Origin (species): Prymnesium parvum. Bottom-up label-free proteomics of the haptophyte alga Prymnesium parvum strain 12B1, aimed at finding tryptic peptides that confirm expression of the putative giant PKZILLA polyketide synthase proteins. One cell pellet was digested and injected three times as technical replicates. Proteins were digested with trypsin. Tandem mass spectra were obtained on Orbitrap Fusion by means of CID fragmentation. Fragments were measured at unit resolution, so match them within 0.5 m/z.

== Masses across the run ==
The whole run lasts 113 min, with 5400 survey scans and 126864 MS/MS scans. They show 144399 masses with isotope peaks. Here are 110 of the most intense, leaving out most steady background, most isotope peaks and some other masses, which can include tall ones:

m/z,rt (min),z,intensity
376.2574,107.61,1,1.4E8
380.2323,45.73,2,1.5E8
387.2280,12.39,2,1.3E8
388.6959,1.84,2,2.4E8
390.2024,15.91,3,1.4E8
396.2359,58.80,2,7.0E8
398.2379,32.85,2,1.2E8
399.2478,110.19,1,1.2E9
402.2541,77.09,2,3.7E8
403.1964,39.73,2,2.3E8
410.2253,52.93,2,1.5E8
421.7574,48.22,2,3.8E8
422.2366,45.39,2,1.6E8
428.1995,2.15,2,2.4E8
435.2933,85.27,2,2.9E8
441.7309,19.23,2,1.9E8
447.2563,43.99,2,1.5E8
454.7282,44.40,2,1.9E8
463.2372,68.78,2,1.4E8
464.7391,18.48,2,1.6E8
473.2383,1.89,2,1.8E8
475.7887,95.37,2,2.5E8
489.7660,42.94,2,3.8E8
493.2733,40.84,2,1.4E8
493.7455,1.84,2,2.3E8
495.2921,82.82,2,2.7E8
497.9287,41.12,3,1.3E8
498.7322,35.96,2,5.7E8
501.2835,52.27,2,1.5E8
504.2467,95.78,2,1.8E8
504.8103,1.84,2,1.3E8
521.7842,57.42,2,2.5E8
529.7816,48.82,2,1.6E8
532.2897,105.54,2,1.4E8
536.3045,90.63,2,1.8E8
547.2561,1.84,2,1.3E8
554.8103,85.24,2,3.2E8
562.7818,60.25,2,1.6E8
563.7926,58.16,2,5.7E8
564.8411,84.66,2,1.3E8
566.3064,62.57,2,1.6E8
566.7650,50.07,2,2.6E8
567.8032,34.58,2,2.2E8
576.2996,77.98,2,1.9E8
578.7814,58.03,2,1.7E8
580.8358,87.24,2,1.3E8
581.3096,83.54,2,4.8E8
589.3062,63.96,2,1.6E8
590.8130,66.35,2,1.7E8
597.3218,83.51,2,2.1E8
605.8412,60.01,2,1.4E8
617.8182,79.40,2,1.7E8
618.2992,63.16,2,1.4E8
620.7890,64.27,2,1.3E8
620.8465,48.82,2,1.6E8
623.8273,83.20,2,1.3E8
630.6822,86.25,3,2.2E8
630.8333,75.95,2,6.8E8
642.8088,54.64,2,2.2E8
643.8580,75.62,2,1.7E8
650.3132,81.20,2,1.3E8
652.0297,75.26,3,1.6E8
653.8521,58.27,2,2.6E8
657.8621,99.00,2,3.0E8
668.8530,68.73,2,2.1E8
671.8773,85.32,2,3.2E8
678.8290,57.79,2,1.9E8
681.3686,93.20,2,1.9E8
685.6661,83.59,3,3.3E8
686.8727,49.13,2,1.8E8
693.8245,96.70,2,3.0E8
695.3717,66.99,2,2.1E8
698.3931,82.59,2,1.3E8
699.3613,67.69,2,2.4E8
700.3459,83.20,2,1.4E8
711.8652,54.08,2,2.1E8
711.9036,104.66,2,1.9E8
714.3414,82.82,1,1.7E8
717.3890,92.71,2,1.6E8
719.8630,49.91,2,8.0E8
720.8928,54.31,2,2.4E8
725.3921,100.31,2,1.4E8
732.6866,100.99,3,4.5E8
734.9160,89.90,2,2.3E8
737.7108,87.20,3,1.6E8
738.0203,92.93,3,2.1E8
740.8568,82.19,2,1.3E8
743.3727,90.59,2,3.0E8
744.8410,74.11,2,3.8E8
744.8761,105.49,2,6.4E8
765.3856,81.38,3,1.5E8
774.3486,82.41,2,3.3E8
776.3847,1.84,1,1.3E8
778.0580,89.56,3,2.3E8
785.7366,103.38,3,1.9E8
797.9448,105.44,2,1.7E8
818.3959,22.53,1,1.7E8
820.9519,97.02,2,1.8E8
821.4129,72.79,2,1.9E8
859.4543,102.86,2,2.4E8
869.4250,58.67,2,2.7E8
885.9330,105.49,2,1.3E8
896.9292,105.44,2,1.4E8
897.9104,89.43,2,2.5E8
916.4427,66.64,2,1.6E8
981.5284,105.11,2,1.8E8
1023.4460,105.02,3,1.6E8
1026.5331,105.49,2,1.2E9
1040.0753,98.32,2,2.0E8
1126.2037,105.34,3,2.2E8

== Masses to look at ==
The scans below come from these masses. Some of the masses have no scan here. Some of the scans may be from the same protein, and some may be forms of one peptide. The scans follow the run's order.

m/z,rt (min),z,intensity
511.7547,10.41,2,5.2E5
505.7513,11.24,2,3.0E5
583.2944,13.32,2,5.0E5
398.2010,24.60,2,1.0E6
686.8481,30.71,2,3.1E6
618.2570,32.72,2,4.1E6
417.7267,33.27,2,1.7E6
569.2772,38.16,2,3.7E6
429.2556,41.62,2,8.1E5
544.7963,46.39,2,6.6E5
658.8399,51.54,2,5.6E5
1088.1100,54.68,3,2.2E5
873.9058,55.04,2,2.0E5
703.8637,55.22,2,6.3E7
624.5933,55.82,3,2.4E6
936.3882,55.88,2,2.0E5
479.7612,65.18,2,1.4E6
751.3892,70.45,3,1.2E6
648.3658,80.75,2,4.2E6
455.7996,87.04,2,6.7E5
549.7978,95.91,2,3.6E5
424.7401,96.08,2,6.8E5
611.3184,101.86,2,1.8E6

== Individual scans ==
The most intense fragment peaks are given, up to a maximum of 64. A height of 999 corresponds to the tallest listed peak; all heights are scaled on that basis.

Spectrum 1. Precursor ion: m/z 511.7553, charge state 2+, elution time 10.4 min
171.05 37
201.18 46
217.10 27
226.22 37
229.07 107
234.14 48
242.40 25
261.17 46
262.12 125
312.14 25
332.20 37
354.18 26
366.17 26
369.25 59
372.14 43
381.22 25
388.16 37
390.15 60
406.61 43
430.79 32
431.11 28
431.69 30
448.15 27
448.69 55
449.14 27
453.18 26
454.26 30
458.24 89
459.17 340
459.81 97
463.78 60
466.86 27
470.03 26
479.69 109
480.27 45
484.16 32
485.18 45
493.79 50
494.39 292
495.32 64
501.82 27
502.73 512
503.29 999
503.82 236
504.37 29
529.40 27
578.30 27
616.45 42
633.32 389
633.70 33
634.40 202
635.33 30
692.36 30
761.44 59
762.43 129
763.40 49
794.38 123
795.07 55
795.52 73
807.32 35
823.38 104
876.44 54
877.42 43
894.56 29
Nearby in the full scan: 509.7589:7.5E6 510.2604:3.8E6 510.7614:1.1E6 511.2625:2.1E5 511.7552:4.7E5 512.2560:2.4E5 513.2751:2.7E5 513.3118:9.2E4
What each peak is: 261.17 = y2 +NK; 332.20 = y3 +A; 633.32 = y6 +PGF; 761.44 = y7 +K; 262.12 = b2 +C[Carbamidomethyl]T; 390.15 = b3 +K; 762.43 = b7; 876.44 = b8 +N; 372.14 = b3-H2O; 234.14 = a2; 502.73 = parent-H2O 2+; 763.40 = b7 M+1
Best hit: C[Carbamidomethyl]TKPGFANK - confident
Source protein: ShK domain-containing protein (AB1Y20_021899, A0AB34JGU2)

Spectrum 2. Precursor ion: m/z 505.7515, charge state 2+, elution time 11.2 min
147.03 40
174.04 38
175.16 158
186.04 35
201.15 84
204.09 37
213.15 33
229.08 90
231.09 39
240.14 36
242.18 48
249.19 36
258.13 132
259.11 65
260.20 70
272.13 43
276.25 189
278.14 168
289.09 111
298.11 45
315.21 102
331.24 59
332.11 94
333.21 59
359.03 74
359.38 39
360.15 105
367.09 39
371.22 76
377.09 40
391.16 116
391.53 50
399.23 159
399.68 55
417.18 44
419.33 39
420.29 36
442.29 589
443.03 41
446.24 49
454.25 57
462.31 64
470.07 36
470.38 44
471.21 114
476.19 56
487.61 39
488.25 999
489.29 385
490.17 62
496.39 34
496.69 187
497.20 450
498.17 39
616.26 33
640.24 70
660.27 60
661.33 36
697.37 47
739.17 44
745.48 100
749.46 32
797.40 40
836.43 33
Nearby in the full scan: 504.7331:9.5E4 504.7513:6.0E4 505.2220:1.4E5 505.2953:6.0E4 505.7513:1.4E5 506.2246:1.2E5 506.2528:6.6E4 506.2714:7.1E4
What each peak is: none
Best hit: unassigned

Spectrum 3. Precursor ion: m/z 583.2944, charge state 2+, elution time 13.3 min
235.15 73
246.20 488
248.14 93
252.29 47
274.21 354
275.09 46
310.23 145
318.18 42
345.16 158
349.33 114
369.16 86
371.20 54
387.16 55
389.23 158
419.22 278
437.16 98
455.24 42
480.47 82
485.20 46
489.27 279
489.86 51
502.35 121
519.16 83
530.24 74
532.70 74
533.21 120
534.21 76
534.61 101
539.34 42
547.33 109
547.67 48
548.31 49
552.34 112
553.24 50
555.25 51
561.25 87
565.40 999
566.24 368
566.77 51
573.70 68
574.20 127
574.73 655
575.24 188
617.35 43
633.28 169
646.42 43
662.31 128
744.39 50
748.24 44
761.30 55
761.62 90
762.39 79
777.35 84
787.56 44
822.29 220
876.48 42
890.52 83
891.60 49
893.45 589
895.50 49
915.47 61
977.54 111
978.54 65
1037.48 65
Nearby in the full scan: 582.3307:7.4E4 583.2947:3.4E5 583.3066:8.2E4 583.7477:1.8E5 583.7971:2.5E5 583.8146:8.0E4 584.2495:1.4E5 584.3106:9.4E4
What each peak is: none
Best hit: no confident match

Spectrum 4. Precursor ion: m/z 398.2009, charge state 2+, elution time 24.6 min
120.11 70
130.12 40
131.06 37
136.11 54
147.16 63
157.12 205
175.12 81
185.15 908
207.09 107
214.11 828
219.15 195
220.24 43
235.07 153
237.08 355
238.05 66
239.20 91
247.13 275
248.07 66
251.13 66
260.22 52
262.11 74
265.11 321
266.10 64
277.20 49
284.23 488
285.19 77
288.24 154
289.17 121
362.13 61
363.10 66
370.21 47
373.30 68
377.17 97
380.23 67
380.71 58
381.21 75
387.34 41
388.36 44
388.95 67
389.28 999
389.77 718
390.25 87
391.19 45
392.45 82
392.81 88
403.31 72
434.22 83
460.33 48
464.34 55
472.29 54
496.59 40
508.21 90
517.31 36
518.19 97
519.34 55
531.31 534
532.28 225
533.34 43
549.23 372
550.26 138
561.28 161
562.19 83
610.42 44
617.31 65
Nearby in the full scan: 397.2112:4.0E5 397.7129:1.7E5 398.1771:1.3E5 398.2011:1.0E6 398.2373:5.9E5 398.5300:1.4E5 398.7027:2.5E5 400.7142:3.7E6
What each peak is: none
Best hit: none found

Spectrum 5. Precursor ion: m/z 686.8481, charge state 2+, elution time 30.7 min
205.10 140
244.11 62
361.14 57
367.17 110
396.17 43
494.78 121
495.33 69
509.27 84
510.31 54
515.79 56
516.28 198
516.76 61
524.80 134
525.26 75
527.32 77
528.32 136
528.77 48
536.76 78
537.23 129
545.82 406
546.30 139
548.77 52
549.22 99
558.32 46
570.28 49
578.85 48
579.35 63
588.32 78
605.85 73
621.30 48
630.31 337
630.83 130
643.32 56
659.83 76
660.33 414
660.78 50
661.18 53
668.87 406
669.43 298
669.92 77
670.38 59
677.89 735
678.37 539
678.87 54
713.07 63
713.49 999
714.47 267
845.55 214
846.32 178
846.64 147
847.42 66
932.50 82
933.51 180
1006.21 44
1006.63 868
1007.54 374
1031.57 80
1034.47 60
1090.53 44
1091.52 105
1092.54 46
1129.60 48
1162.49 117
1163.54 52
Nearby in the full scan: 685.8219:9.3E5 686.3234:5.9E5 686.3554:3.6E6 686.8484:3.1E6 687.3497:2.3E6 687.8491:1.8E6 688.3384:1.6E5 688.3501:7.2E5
What each peak is: none
Best hit: not identified

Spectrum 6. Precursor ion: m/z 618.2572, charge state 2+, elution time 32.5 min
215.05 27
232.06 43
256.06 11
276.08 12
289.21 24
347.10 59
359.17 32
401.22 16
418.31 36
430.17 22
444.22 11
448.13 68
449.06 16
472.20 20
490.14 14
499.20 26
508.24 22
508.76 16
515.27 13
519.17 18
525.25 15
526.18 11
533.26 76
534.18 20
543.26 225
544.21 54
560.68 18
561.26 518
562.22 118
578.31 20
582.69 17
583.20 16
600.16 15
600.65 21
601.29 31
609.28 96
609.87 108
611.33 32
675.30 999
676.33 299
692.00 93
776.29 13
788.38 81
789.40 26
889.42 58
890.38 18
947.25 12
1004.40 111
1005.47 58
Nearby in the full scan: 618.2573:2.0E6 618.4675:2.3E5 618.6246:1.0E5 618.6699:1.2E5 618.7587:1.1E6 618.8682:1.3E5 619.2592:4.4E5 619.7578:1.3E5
What each peak is: 289.21 = y2 +NR; 418.31 = y3 +E; 578.31 = y4 +C[Carbamidomethyl]; 675.30 = y5 +P; 788.38 = y6 +L; 889.42 = y7 +T; 1004.40 = y8 +D; 232.06 = b2 +AC[Carbamidomethyl]; 347.10 = b3 +D; 448.13 = b4 +T; 561.26 = b5 +L; 215.05 = b2-NH3; 430.17 = b4-H2O; 543.26 = b5-H2O; 533.26 = a5; 609.28 = parent-H2O 2+; 449.06 = b4 M+1; 544.21 = b5-H2O M+1; 562.22 = b5 M+1; 676.33 = y5 M+1; 789.40 = y6 M+1; 890.38 = y7 M+1; 1005.47 = y8 M+1
Best hit: AC[Carbamidomethyl]DTLPC[Carbamidomethyl]ENR - confident
Source protein: ShK domain-containing protein (AB1Y20_021899, A0AB34JGU2)

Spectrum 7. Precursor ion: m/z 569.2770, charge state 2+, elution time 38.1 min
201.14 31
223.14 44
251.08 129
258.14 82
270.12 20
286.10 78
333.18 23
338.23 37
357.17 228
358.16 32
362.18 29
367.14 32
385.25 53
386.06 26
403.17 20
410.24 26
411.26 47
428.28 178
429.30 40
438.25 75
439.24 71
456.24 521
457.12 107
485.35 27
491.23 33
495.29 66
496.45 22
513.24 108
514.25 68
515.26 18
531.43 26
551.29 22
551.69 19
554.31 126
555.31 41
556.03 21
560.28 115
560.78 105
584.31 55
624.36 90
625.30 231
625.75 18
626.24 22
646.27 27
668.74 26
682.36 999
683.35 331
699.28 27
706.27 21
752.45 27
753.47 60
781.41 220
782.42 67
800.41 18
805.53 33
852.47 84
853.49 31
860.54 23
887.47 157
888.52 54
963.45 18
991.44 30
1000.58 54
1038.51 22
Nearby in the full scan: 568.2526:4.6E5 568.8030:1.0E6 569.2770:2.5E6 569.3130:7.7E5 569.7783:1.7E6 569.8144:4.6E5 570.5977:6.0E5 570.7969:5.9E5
What each peak is: 338.23 = y2 +YR; 554.31 = y4 +DT; 625.30 = y5 +A; 682.36 = y6 +G; 781.41 = y7 +V; 852.47 = y8 +A; 491.23 = y9 2+ +E; 1038.51 = y10 +G; 286.10 = b3 +VGE; 357.17 = b4 +A; 456.24 = b5 +V; 513.24 = b6 +G; 584.31 = b7 +A; 699.28 = b8 +D; 800.41 = b9 +T; 438.25 = b5-H2O; 495.29 = b6-H2O; 258.14 = a3; 428.28 = a5; 560.28 = parent-H2O 2+; 358.16 = b4 M+1; 457.12 = b5 M+1; 496.45 = b6-H2O M+1; 555.31 = y4 M+1; 683.35 = y6 M+1; 853.49 = y8 M+1
Best hit: VGEAVGADTYR - confident
Source protein: Amino acid transporter transmembrane domain-containing protein (AB1Y20_007150, A0AB34ITL8)

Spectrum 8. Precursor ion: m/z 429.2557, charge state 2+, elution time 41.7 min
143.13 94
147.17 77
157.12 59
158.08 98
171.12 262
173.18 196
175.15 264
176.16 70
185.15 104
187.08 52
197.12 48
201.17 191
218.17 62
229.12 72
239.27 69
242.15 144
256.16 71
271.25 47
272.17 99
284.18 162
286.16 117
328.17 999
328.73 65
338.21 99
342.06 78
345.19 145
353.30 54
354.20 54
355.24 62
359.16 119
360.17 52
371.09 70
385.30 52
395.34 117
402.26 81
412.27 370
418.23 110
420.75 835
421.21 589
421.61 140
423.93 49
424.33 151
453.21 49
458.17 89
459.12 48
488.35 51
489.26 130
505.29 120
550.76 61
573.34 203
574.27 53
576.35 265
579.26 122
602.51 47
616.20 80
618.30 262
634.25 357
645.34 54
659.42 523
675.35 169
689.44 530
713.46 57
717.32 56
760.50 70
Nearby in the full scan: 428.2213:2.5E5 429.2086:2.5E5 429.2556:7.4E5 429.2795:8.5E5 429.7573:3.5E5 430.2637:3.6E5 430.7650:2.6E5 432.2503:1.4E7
What each peak is: none
Best hit: not identified

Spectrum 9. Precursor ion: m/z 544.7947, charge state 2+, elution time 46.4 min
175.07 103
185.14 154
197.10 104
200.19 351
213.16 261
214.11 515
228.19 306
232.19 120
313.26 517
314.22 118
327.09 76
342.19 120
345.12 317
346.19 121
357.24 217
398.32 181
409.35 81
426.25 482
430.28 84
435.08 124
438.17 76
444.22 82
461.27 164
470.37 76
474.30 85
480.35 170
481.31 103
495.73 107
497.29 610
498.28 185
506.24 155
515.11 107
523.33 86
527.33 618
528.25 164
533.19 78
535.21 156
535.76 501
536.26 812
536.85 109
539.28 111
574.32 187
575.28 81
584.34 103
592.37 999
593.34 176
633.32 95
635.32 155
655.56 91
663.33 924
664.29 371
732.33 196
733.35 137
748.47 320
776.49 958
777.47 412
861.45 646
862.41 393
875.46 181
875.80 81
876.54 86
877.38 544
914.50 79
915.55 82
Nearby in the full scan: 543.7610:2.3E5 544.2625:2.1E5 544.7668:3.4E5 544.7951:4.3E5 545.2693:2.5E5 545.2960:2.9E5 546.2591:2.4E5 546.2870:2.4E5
What each peak is: 175.07 = y1 +R; 535.21 = y4 +C[Carbamidomethyl]TV; 592.37 = y5 +G; 663.33 = y6 +A; 776.49 = y7 +I; 875.46 = y8 +V; 438.17 = y8 2+; 214.11 = b2 +VN; 313.26 = b3 +V; 426.25 = b4 +I; 497.29 = b5 +A; 914.50 = b9; 357.24 = y3-H2O; 574.32 = y5-H2O; 197.10 = b2-NH3; 409.35 = b4-NH3; 480.35 = b5-NH3; 398.32 = a4; 535.76 = parent-H2O 2+; 498.28 = b5 M+1; 593.34 = y5 M+1; 664.29 = y6 M+1; 777.47 = y7 M+1
Best hit: VNVIAGC[Carbamidomethyl]TVR - confident
Source protein: ShK domain-containing protein (AB1Y20_021899, A0AB34JGU2)

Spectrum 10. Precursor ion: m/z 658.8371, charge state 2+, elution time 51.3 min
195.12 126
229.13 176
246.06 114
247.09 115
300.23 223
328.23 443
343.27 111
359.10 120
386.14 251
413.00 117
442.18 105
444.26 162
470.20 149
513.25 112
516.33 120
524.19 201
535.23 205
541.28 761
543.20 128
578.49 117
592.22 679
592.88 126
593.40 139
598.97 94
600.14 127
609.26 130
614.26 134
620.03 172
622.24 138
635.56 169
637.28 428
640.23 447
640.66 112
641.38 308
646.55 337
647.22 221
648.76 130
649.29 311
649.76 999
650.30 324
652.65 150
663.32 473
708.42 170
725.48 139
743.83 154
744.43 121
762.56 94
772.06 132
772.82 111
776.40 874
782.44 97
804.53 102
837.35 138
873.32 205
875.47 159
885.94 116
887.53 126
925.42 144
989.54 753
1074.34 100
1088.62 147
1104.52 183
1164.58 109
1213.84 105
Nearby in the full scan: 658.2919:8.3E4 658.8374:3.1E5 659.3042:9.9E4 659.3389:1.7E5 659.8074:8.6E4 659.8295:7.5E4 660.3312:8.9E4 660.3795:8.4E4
Against scan 9, the neutral mass is about 228.08 Da heavier. The peaks in common include that scan's y4, y5, y6, y7 and y8. Moved by the same mass: scan 9's b2 to 442.18 (b4 here), b3 to 541.28 (b5 here), b5 to 725.48 (b7 here).
What each peak is: 535.23 = y4; 592.22 = y5 +G; 663.32 = y6 +A; 776.40 = y7 +I; 875.47 = y8 +V; 989.54 = y9 +N; 1088.62 = y10 +V; 229.13 = b2 +NN; 328.23 = b3 +V; 442.18 = b4 +N; 541.28 = b5 +V; 725.48 = b7 +IA; 782.44 = b8 +G; 524.19 = b5-NH3; 637.28 = b6-NH3; 708.42 = b7-NH3; 925.42 = b9-NH3; 300.23 = a3; 513.25 = a5; 649.76 = parent-H2O 2+
Best hit: NNVNVIAGC[Carbamidomethyl]TVR - confident
Source protein: ShK domain-containing protein (AB1Y20_021899, A0AB34JGU2)

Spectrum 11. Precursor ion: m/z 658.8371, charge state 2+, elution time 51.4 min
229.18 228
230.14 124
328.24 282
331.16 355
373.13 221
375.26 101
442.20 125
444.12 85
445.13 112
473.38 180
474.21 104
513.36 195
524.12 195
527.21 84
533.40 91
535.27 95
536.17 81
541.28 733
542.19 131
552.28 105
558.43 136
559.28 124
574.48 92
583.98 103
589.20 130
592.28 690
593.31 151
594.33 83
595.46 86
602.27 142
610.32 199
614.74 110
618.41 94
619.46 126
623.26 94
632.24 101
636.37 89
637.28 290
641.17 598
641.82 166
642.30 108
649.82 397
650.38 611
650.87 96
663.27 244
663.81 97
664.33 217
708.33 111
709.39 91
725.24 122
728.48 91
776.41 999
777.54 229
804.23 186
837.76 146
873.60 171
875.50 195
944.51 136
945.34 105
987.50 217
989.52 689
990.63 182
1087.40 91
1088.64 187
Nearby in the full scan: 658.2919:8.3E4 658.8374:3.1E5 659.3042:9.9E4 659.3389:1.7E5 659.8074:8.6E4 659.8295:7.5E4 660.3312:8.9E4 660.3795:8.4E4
The same precursor as scan 10 and at about the same time. Shared peaks include that scan's b5, y4, y5, y6, y7, y8, y9 and y10.
What each peak is: 375.26 = y3 +TVR; 535.27 = y4 +C[Carbamidomethyl]; 592.28 = y5 +G; 663.27 = y6 +A; 776.41 = y7 +I; 875.50 = y8 +V; 989.52 = y9 +N; 1088.64 = y10 +V; 229.18 = b2 +NN; 328.24 = b3 +V; 442.20 = b4 +N; 541.28 = b5 +V; 636.37 = b6-H2O; 708.33 = b7-NH3; 513.36 = a5; 649.82 = parent-H2O 2+; 542.19 = b5 M+1; 593.31 = y5 M+1; 777.54 = y7 M+1; 990.63 = y9 M+1
Best hit: NNVNVIAGC[Carbamidomethyl]TVR - confident
Source protein: ShK domain-containing protein (AB1Y20_021899, A0AB34JGU2)

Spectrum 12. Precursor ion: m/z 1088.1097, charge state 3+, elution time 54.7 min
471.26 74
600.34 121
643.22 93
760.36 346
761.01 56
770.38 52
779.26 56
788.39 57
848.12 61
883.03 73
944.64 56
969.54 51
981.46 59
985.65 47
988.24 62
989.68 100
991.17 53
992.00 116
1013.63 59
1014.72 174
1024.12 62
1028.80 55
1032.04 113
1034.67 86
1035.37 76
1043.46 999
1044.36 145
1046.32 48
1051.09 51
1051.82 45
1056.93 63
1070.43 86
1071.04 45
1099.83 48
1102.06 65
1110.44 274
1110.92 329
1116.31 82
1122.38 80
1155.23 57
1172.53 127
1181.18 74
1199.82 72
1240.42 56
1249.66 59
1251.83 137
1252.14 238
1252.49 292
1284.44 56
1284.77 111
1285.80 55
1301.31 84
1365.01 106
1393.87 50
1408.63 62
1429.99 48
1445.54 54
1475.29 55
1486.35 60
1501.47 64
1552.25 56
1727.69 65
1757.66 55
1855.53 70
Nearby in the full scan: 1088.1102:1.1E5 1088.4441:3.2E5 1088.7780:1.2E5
What each peak is: 760.36 = y7; 1043.46 = y10 +PGE; 1172.53 = y11 +E; 1501.47 = y14 +AEE; 1727.69 = y16 +PE; 1071.04 = y19 2+ +ERQ; 1486.35 = y27 2+; 1122.38 = b10; 981.46 = b17 2+; 1046.32 = b18 2+ +E; 1110.92 = b19 2+ +E; 1252.49 = b22 2+ +PGE; 1365.01 = b24 2+ +PE; 992.00 = b26 3+ +ED; 1044.36 = y10 M+1
Best hit: YKDAAADEEEERQPEAEEEPGEPEEDEAA - probable
Source protein: Beta-catenin-like protein 1 N-terminal domain-containing protein (AB1Y20_021599, A0AB34JLP4)

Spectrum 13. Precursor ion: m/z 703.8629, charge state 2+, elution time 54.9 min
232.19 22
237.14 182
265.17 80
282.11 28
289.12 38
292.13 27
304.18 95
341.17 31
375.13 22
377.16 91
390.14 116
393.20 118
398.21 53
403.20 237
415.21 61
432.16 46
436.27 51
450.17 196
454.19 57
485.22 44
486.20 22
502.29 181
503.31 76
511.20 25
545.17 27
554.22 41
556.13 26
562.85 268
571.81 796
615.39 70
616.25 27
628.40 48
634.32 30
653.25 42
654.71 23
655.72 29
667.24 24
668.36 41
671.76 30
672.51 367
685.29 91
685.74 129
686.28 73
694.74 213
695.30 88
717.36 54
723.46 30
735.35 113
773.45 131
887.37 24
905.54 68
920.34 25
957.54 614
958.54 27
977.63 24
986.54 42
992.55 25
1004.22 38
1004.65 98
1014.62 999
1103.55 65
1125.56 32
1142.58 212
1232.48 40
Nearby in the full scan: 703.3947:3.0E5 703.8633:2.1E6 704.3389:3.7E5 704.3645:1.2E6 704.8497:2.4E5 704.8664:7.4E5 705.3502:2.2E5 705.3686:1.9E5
What each peak is: none
Best hit: unidentified

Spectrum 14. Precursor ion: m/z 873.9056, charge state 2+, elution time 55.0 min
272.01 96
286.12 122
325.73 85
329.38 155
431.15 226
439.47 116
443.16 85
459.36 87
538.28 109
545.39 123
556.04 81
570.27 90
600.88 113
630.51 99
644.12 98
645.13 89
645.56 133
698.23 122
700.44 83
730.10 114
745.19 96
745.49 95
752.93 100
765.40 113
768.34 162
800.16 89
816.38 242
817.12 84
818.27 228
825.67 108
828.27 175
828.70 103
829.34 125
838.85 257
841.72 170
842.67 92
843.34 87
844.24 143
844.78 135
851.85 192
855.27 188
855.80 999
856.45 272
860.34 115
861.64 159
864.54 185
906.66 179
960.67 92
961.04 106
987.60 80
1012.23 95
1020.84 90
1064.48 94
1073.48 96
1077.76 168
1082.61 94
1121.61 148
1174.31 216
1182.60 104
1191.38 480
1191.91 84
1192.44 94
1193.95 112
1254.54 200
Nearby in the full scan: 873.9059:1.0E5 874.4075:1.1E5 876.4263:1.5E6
What each peak is: 431.15 = y3 +QQR; 630.51 = y5 +AQ; 745.19 = y6 +D; 860.34 = y7 +D; 1191.38 = y10 +SED; 752.93 = y13 2+ +VTI; 443.16 = b4; 286.12 = y2-NH3; 843.34 = y7-NH3; 538.28 = b5-H2O
Best hit: EIVTISEDDDAQQQR - confident
Source protein: UDENN domain-containing protein (AB1Y20_017353, A0AB34JNW6)

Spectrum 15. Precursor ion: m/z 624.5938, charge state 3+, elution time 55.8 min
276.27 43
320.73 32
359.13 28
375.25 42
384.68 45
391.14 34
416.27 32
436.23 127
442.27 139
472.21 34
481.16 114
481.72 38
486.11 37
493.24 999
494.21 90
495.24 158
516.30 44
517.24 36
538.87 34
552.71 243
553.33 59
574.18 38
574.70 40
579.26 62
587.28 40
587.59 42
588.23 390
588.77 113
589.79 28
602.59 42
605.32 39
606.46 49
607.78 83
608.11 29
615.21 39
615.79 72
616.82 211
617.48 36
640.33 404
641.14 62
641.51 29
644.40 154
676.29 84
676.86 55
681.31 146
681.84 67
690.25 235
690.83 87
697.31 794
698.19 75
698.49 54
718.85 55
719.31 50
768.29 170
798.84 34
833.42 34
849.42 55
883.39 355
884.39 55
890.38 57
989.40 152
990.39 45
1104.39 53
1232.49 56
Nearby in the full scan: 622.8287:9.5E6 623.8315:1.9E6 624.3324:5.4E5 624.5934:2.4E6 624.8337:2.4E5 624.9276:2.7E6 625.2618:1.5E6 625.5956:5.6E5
What each peak is: 276.27 = y2 +TR; 436.23 = y3 +C[Carbamidomethyl]; 493.24 = y4 +G; 640.33 = y5 +F; 320.73 = y5 2+; 697.31 = y6 +G; 768.29 = y7 +A; 384.68 = y7 2+; 883.39 = y8 +D; 442.27 = y8 2+; 833.42 = b7; 890.38 = b8 +G; 989.40 = b9 +V; 495.24 = b9 2+; 1104.39 = b10 +D; 552.71 = b10 2+; 588.23 = b11 2+ +A; 1232.49 = b12 +G; 616.82 = b12 2+; 718.85 = b14 2+ +FG; 849.42 = b16 2+ +C[Carbamidomethyl]T; 607.78 = b12-H2O 2+; 681.31 = b13-H2O 2+; 690.25 = b13 2+ or a6; 494.21 = y4 M+1; 641.14 = y5 M+1; 698.19 = y6 M+1; 884.39 = y8 M+1; 990.39 = b9 M+1
Best hit: YLHGSC[Carbamidomethyl]DGVDAGFGC[Carbamidomethyl]TR - confident
Source protein: ShK domain-containing protein (AB1Y20_021899, A0AB34JGU2)

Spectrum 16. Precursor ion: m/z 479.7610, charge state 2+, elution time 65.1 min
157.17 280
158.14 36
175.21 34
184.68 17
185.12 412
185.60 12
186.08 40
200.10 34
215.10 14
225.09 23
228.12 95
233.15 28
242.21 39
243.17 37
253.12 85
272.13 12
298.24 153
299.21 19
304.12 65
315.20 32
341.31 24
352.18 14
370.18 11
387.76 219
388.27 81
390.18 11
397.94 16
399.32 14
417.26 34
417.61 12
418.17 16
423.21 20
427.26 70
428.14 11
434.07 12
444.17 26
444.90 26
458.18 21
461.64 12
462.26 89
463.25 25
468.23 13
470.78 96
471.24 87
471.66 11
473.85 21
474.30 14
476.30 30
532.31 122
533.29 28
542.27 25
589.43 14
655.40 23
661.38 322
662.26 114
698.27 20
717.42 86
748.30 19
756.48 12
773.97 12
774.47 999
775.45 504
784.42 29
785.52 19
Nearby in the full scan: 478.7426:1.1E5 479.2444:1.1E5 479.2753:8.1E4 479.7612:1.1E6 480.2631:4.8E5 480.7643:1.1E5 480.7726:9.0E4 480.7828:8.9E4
What each peak is: 175.21 = y1 +R; 304.12 = y2 +E; 417.26 = y3 +I; 532.31 = y4 +D; 661.38 = y5 +E; 774.47 = y6 +L; 387.76 = y6 2+; 185.12 = b2 +AI; 298.24 = b3 +L; 427.26 = b4 +E; 542.27 = b5 +D; 655.40 = b6 +I; 784.42 = b7 +E; 157.17 = a2 or y1-H2O; 470.78 = parent-H2O 2+; 428.14 = b4 M+1; 533.29 = y4 M+1; 662.26 = y5 M+1; 775.45 = y6 M+1; 785.52 = b7 M+1
Best hit: AILEDIER - confident
Source protein: Protein kinase domain-containing protein (AB1Y20_006453, A0AB34IYU2)

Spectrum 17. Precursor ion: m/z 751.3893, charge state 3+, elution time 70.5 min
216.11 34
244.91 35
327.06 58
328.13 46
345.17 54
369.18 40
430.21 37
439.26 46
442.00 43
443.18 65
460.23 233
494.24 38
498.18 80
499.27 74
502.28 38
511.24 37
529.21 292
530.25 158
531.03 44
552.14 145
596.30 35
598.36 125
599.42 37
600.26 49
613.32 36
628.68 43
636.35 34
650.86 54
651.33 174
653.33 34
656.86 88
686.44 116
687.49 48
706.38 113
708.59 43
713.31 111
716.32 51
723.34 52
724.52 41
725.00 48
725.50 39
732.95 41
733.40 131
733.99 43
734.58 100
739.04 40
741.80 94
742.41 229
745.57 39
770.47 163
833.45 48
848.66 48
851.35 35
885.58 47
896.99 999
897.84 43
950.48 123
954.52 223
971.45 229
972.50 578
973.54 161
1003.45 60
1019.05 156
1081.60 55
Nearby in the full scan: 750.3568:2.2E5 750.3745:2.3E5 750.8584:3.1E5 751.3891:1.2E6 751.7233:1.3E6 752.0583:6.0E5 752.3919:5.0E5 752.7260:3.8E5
What each peak is: 653.33 = y6; 656.86 = y12 2+; 706.38 = y13 2+ +V; 770.47 = y14 2+ +Q; 848.66 = y16 2+ +GV; 896.99 = y17 2+ +P; 598.36 = y17 3+; 954.52 = y18 2+ +D; 1019.05 = y19 2+ +E; 216.11 = b2 +TN; 345.17 = b3 +E; 460.23 = b4 +D; 713.31 = b7 +PGV; 636.35 = y6-NH3; 443.18 = b4-NH3; 596.30 = b6-H2O; 529.21 = a5
Best hit: TNEDPGVQVPTVAYQPGKPVR - probable
Source protein: WW domain-containing protein (AB1Y20_004479, A0AB34IZC7)

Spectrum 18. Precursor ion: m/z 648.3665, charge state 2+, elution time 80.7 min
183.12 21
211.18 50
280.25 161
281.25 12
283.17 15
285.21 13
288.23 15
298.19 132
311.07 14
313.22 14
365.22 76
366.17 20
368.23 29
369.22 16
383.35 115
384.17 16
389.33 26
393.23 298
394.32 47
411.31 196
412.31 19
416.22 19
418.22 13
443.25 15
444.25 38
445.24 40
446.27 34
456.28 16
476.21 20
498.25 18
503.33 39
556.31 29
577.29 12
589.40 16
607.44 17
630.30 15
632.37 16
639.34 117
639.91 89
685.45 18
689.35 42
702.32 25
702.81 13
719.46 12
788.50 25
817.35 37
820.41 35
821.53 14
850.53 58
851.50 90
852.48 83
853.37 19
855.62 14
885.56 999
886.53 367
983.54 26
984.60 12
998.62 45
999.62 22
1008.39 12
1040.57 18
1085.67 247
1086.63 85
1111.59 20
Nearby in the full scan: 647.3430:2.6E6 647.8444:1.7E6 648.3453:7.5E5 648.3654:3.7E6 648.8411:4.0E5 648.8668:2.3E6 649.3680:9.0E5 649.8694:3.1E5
What each peak is: 446.27 = y4; 503.33 = y5 +G; 689.35 = y7 +GE; 788.50 = y8 +V; 885.56 = y9 +P; 998.62 = y10 +I; 1085.67 = y11 +S; 211.18 = b2 +PI; 298.19 = b3 +S; 411.31 = b4 +I; 607.44 = b6 +PV; 850.53 = b9 +GEG; 280.25 = b3-H2O; 393.23 = b4-H2O; 183.12 = a2; 383.35 = a4; 639.34 = parent-H2O 2+; 412.31 = b4 M+1; 886.53 = y9 M+1; 999.62 = y10 M+1; 1086.63 = y11 M+1
Best hit: PISIPVGEGTLGR - probable

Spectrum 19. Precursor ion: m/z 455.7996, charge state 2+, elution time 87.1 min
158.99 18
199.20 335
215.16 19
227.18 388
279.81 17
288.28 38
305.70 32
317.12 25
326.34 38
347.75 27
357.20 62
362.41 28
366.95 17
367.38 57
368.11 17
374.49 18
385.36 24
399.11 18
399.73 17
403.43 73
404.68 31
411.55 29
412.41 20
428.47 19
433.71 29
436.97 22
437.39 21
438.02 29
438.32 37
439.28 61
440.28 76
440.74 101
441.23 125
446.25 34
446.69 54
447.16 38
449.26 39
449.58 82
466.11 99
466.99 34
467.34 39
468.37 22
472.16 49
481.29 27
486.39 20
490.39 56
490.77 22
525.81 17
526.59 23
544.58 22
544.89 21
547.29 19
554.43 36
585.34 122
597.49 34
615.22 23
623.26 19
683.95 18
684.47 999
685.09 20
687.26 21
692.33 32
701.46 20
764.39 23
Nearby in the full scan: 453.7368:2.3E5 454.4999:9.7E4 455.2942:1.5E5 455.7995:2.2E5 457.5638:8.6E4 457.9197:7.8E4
What each peak is: 357.20 = y3 +PLK; 585.34 = y5 +LD; 684.47 = y6 +V; 227.18 = b2 +LI; 439.28 = b4 +VL; 554.43 = b5 +D; 764.39 = b7 +PL; 199.20 = a2
Best hit: LIVLDPLK - confident
Source protein: Protein kinase domain-containing protein (AB1Y20_006453, A0AB34IYU2)

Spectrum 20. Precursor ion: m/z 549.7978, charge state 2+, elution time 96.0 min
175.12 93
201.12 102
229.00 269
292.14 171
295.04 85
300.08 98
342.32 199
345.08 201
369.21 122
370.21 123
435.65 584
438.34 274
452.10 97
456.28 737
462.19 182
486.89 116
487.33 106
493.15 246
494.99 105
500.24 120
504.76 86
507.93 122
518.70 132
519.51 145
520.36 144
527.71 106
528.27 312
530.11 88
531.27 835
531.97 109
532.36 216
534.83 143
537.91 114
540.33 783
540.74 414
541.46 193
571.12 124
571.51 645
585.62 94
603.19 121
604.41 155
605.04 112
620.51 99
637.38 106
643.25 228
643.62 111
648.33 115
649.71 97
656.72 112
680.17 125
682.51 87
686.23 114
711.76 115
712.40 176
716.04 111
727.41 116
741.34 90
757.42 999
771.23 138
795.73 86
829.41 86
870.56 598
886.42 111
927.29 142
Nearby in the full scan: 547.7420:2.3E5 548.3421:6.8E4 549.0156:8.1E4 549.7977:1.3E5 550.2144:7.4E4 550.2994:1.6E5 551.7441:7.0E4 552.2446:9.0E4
What each peak is: 175.12 = y1 +R; 456.28 = y4 +PAL; 571.51 = y5 +D; 757.42 = y6 +W; 870.56 = y7 +I; 435.65 = y7 2+; 342.32 = b3 +IDI; 528.27 = b4 +W; 643.25 = b5 +D; 201.12 = a2; 229.00 = b2 or y4 2+; 540.33 = parent-H2O 2+
Best hit: IDIWDPALR - confident
Source protein: Endonuclease/exonuclease/phosphatase domain-containing protein (AB1Y20_020302, A0AB34JXS2)

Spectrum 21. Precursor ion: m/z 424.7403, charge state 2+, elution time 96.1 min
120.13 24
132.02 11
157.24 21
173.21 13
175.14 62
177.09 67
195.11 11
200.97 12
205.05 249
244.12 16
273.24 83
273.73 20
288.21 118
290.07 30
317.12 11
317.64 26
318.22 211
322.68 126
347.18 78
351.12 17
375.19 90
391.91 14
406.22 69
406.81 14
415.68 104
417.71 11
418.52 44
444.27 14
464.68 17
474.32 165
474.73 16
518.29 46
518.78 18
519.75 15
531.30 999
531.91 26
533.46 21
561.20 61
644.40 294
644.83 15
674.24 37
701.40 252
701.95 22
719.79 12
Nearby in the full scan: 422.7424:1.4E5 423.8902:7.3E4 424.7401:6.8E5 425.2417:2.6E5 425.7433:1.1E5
What each peak is: 175.14 = y1 +R; 288.21 = y2 +L; 474.32 = y3 +W; 531.30 = y4 +G; 644.40 = y5 +I; 322.68 = y5 2+; 701.40 = y6 +G; 205.05 = b2 +FG; 318.22 = b3 +I; 375.19 = b4 +G; 561.20 = b5 +W; 674.24 = b6 +L; 157.24 = y1-H2O; 177.09 = a2; 290.07 = a3; 347.18 = a4; 415.68 = parent-H2O 2+
Best hit: FGIGWLR - confident
Source protein: Plastid lipid-associated protein/fibrillin conserved domain-containing protein (AB1Y20_010466, A0AB34IRK6)

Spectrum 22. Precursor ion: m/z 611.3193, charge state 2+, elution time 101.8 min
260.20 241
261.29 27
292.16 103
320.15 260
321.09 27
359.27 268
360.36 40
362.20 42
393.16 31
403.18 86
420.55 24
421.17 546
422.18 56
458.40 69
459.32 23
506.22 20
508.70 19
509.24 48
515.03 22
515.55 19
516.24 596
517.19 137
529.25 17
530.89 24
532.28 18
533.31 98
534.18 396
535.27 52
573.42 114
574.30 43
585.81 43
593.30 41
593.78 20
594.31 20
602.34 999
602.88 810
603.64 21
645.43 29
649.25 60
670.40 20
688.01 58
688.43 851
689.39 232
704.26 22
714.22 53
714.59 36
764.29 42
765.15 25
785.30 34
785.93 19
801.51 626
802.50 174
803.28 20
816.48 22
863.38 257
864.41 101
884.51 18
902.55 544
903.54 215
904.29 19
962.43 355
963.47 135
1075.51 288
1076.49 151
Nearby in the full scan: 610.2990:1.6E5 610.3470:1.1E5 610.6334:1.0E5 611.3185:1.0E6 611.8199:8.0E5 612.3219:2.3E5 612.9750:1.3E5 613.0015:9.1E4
What each peak is: none
Best hit: none found

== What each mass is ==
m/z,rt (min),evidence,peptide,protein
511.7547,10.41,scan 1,C[Carbamidomethyl]TKPGFANK,ShK domain-containing protein (A0AB34JGU2)
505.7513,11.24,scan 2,unknown,-
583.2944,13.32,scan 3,unknown,-
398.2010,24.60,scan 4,unknown,-
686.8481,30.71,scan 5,unknown,-
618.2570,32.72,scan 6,AC[Carbamidomethyl]DTLPC[Carbamidomethyl]ENR,ShK domain-containing protein (A0AB34JGU2)
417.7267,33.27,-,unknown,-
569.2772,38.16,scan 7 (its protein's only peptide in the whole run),VGEAVGADTYR,Amino acid transporter transmembrane domain-containing protein (A0AB34ITL8) (rests on one peptide)
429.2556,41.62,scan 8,unknown,-
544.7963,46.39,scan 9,VNVIAGC[Carbamidomethyl]TVR,ShK domain-containing protein (A0AB34JGU2)
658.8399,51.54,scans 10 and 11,NNVNVIAGC[Carbamidomethyl]TVR,ShK domain-containing protein (A0AB34JGU2)
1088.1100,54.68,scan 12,YKDAAADEEEERQPEAEEEPGEPEEDEAA,Beta-catenin-like protein 1 N-terminal domain-containing protein (A0AB34JLP4)
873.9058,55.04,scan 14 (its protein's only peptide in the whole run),EIVTISEDDDAQQQR,UDENN domain-containing protein (A0AB34JNW6) (rests on one peptide)
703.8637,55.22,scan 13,unknown,-
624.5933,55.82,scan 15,YLHGSC[Carbamidomethyl]DGVDAGFGC[Carbamidomethyl]TR,ShK domain-containing protein (A0AB34JGU2)
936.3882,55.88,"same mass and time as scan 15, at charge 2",YLHGSC[Carbamidomethyl]DGVDAGFGC[Carbamidomethyl]TR,ShK domain-containing protein (A0AB34JGU2)
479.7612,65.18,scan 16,AILEDIER,Protein kinase domain-containing protein (A0AB34IYU2)
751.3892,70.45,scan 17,TNEDPGVQVPTVAYQPGKPVR,WW domain-containing protein (A0AB34IZC7)
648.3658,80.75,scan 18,PISIPVGEGTLGR,-
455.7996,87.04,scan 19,LIVLDPLK,Protein kinase domain-containing protein (A0AB34IYU2)
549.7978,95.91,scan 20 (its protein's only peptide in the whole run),IDIWDPALR,Endonuclease/exonuclease/phosphatase domain-containing protein (A0AB34JXS2) (rests on one peptide)
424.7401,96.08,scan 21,FGIGWLR,Plastid lipid-associated protein/fibrillin conserved domain-containing protein (A0AB34IRK6)
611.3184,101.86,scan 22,unknown,-

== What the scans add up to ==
- Scans 1, 6, 9, 10, 11 and 15: 5 peptides of ShK domain-containing protein (AB1Y20_021899, A0AB34JGU2). These scans cover residues 51-60, 77-85, 462-473 and 485-501 of its 590 residues.
- Scans 16 and 19: 2 peptides of Protein kinase domain-containing protein (AB1Y20_006453, A0AB34IYU2). These scans cover residues 319-326 and 461-468 of its 637 residues.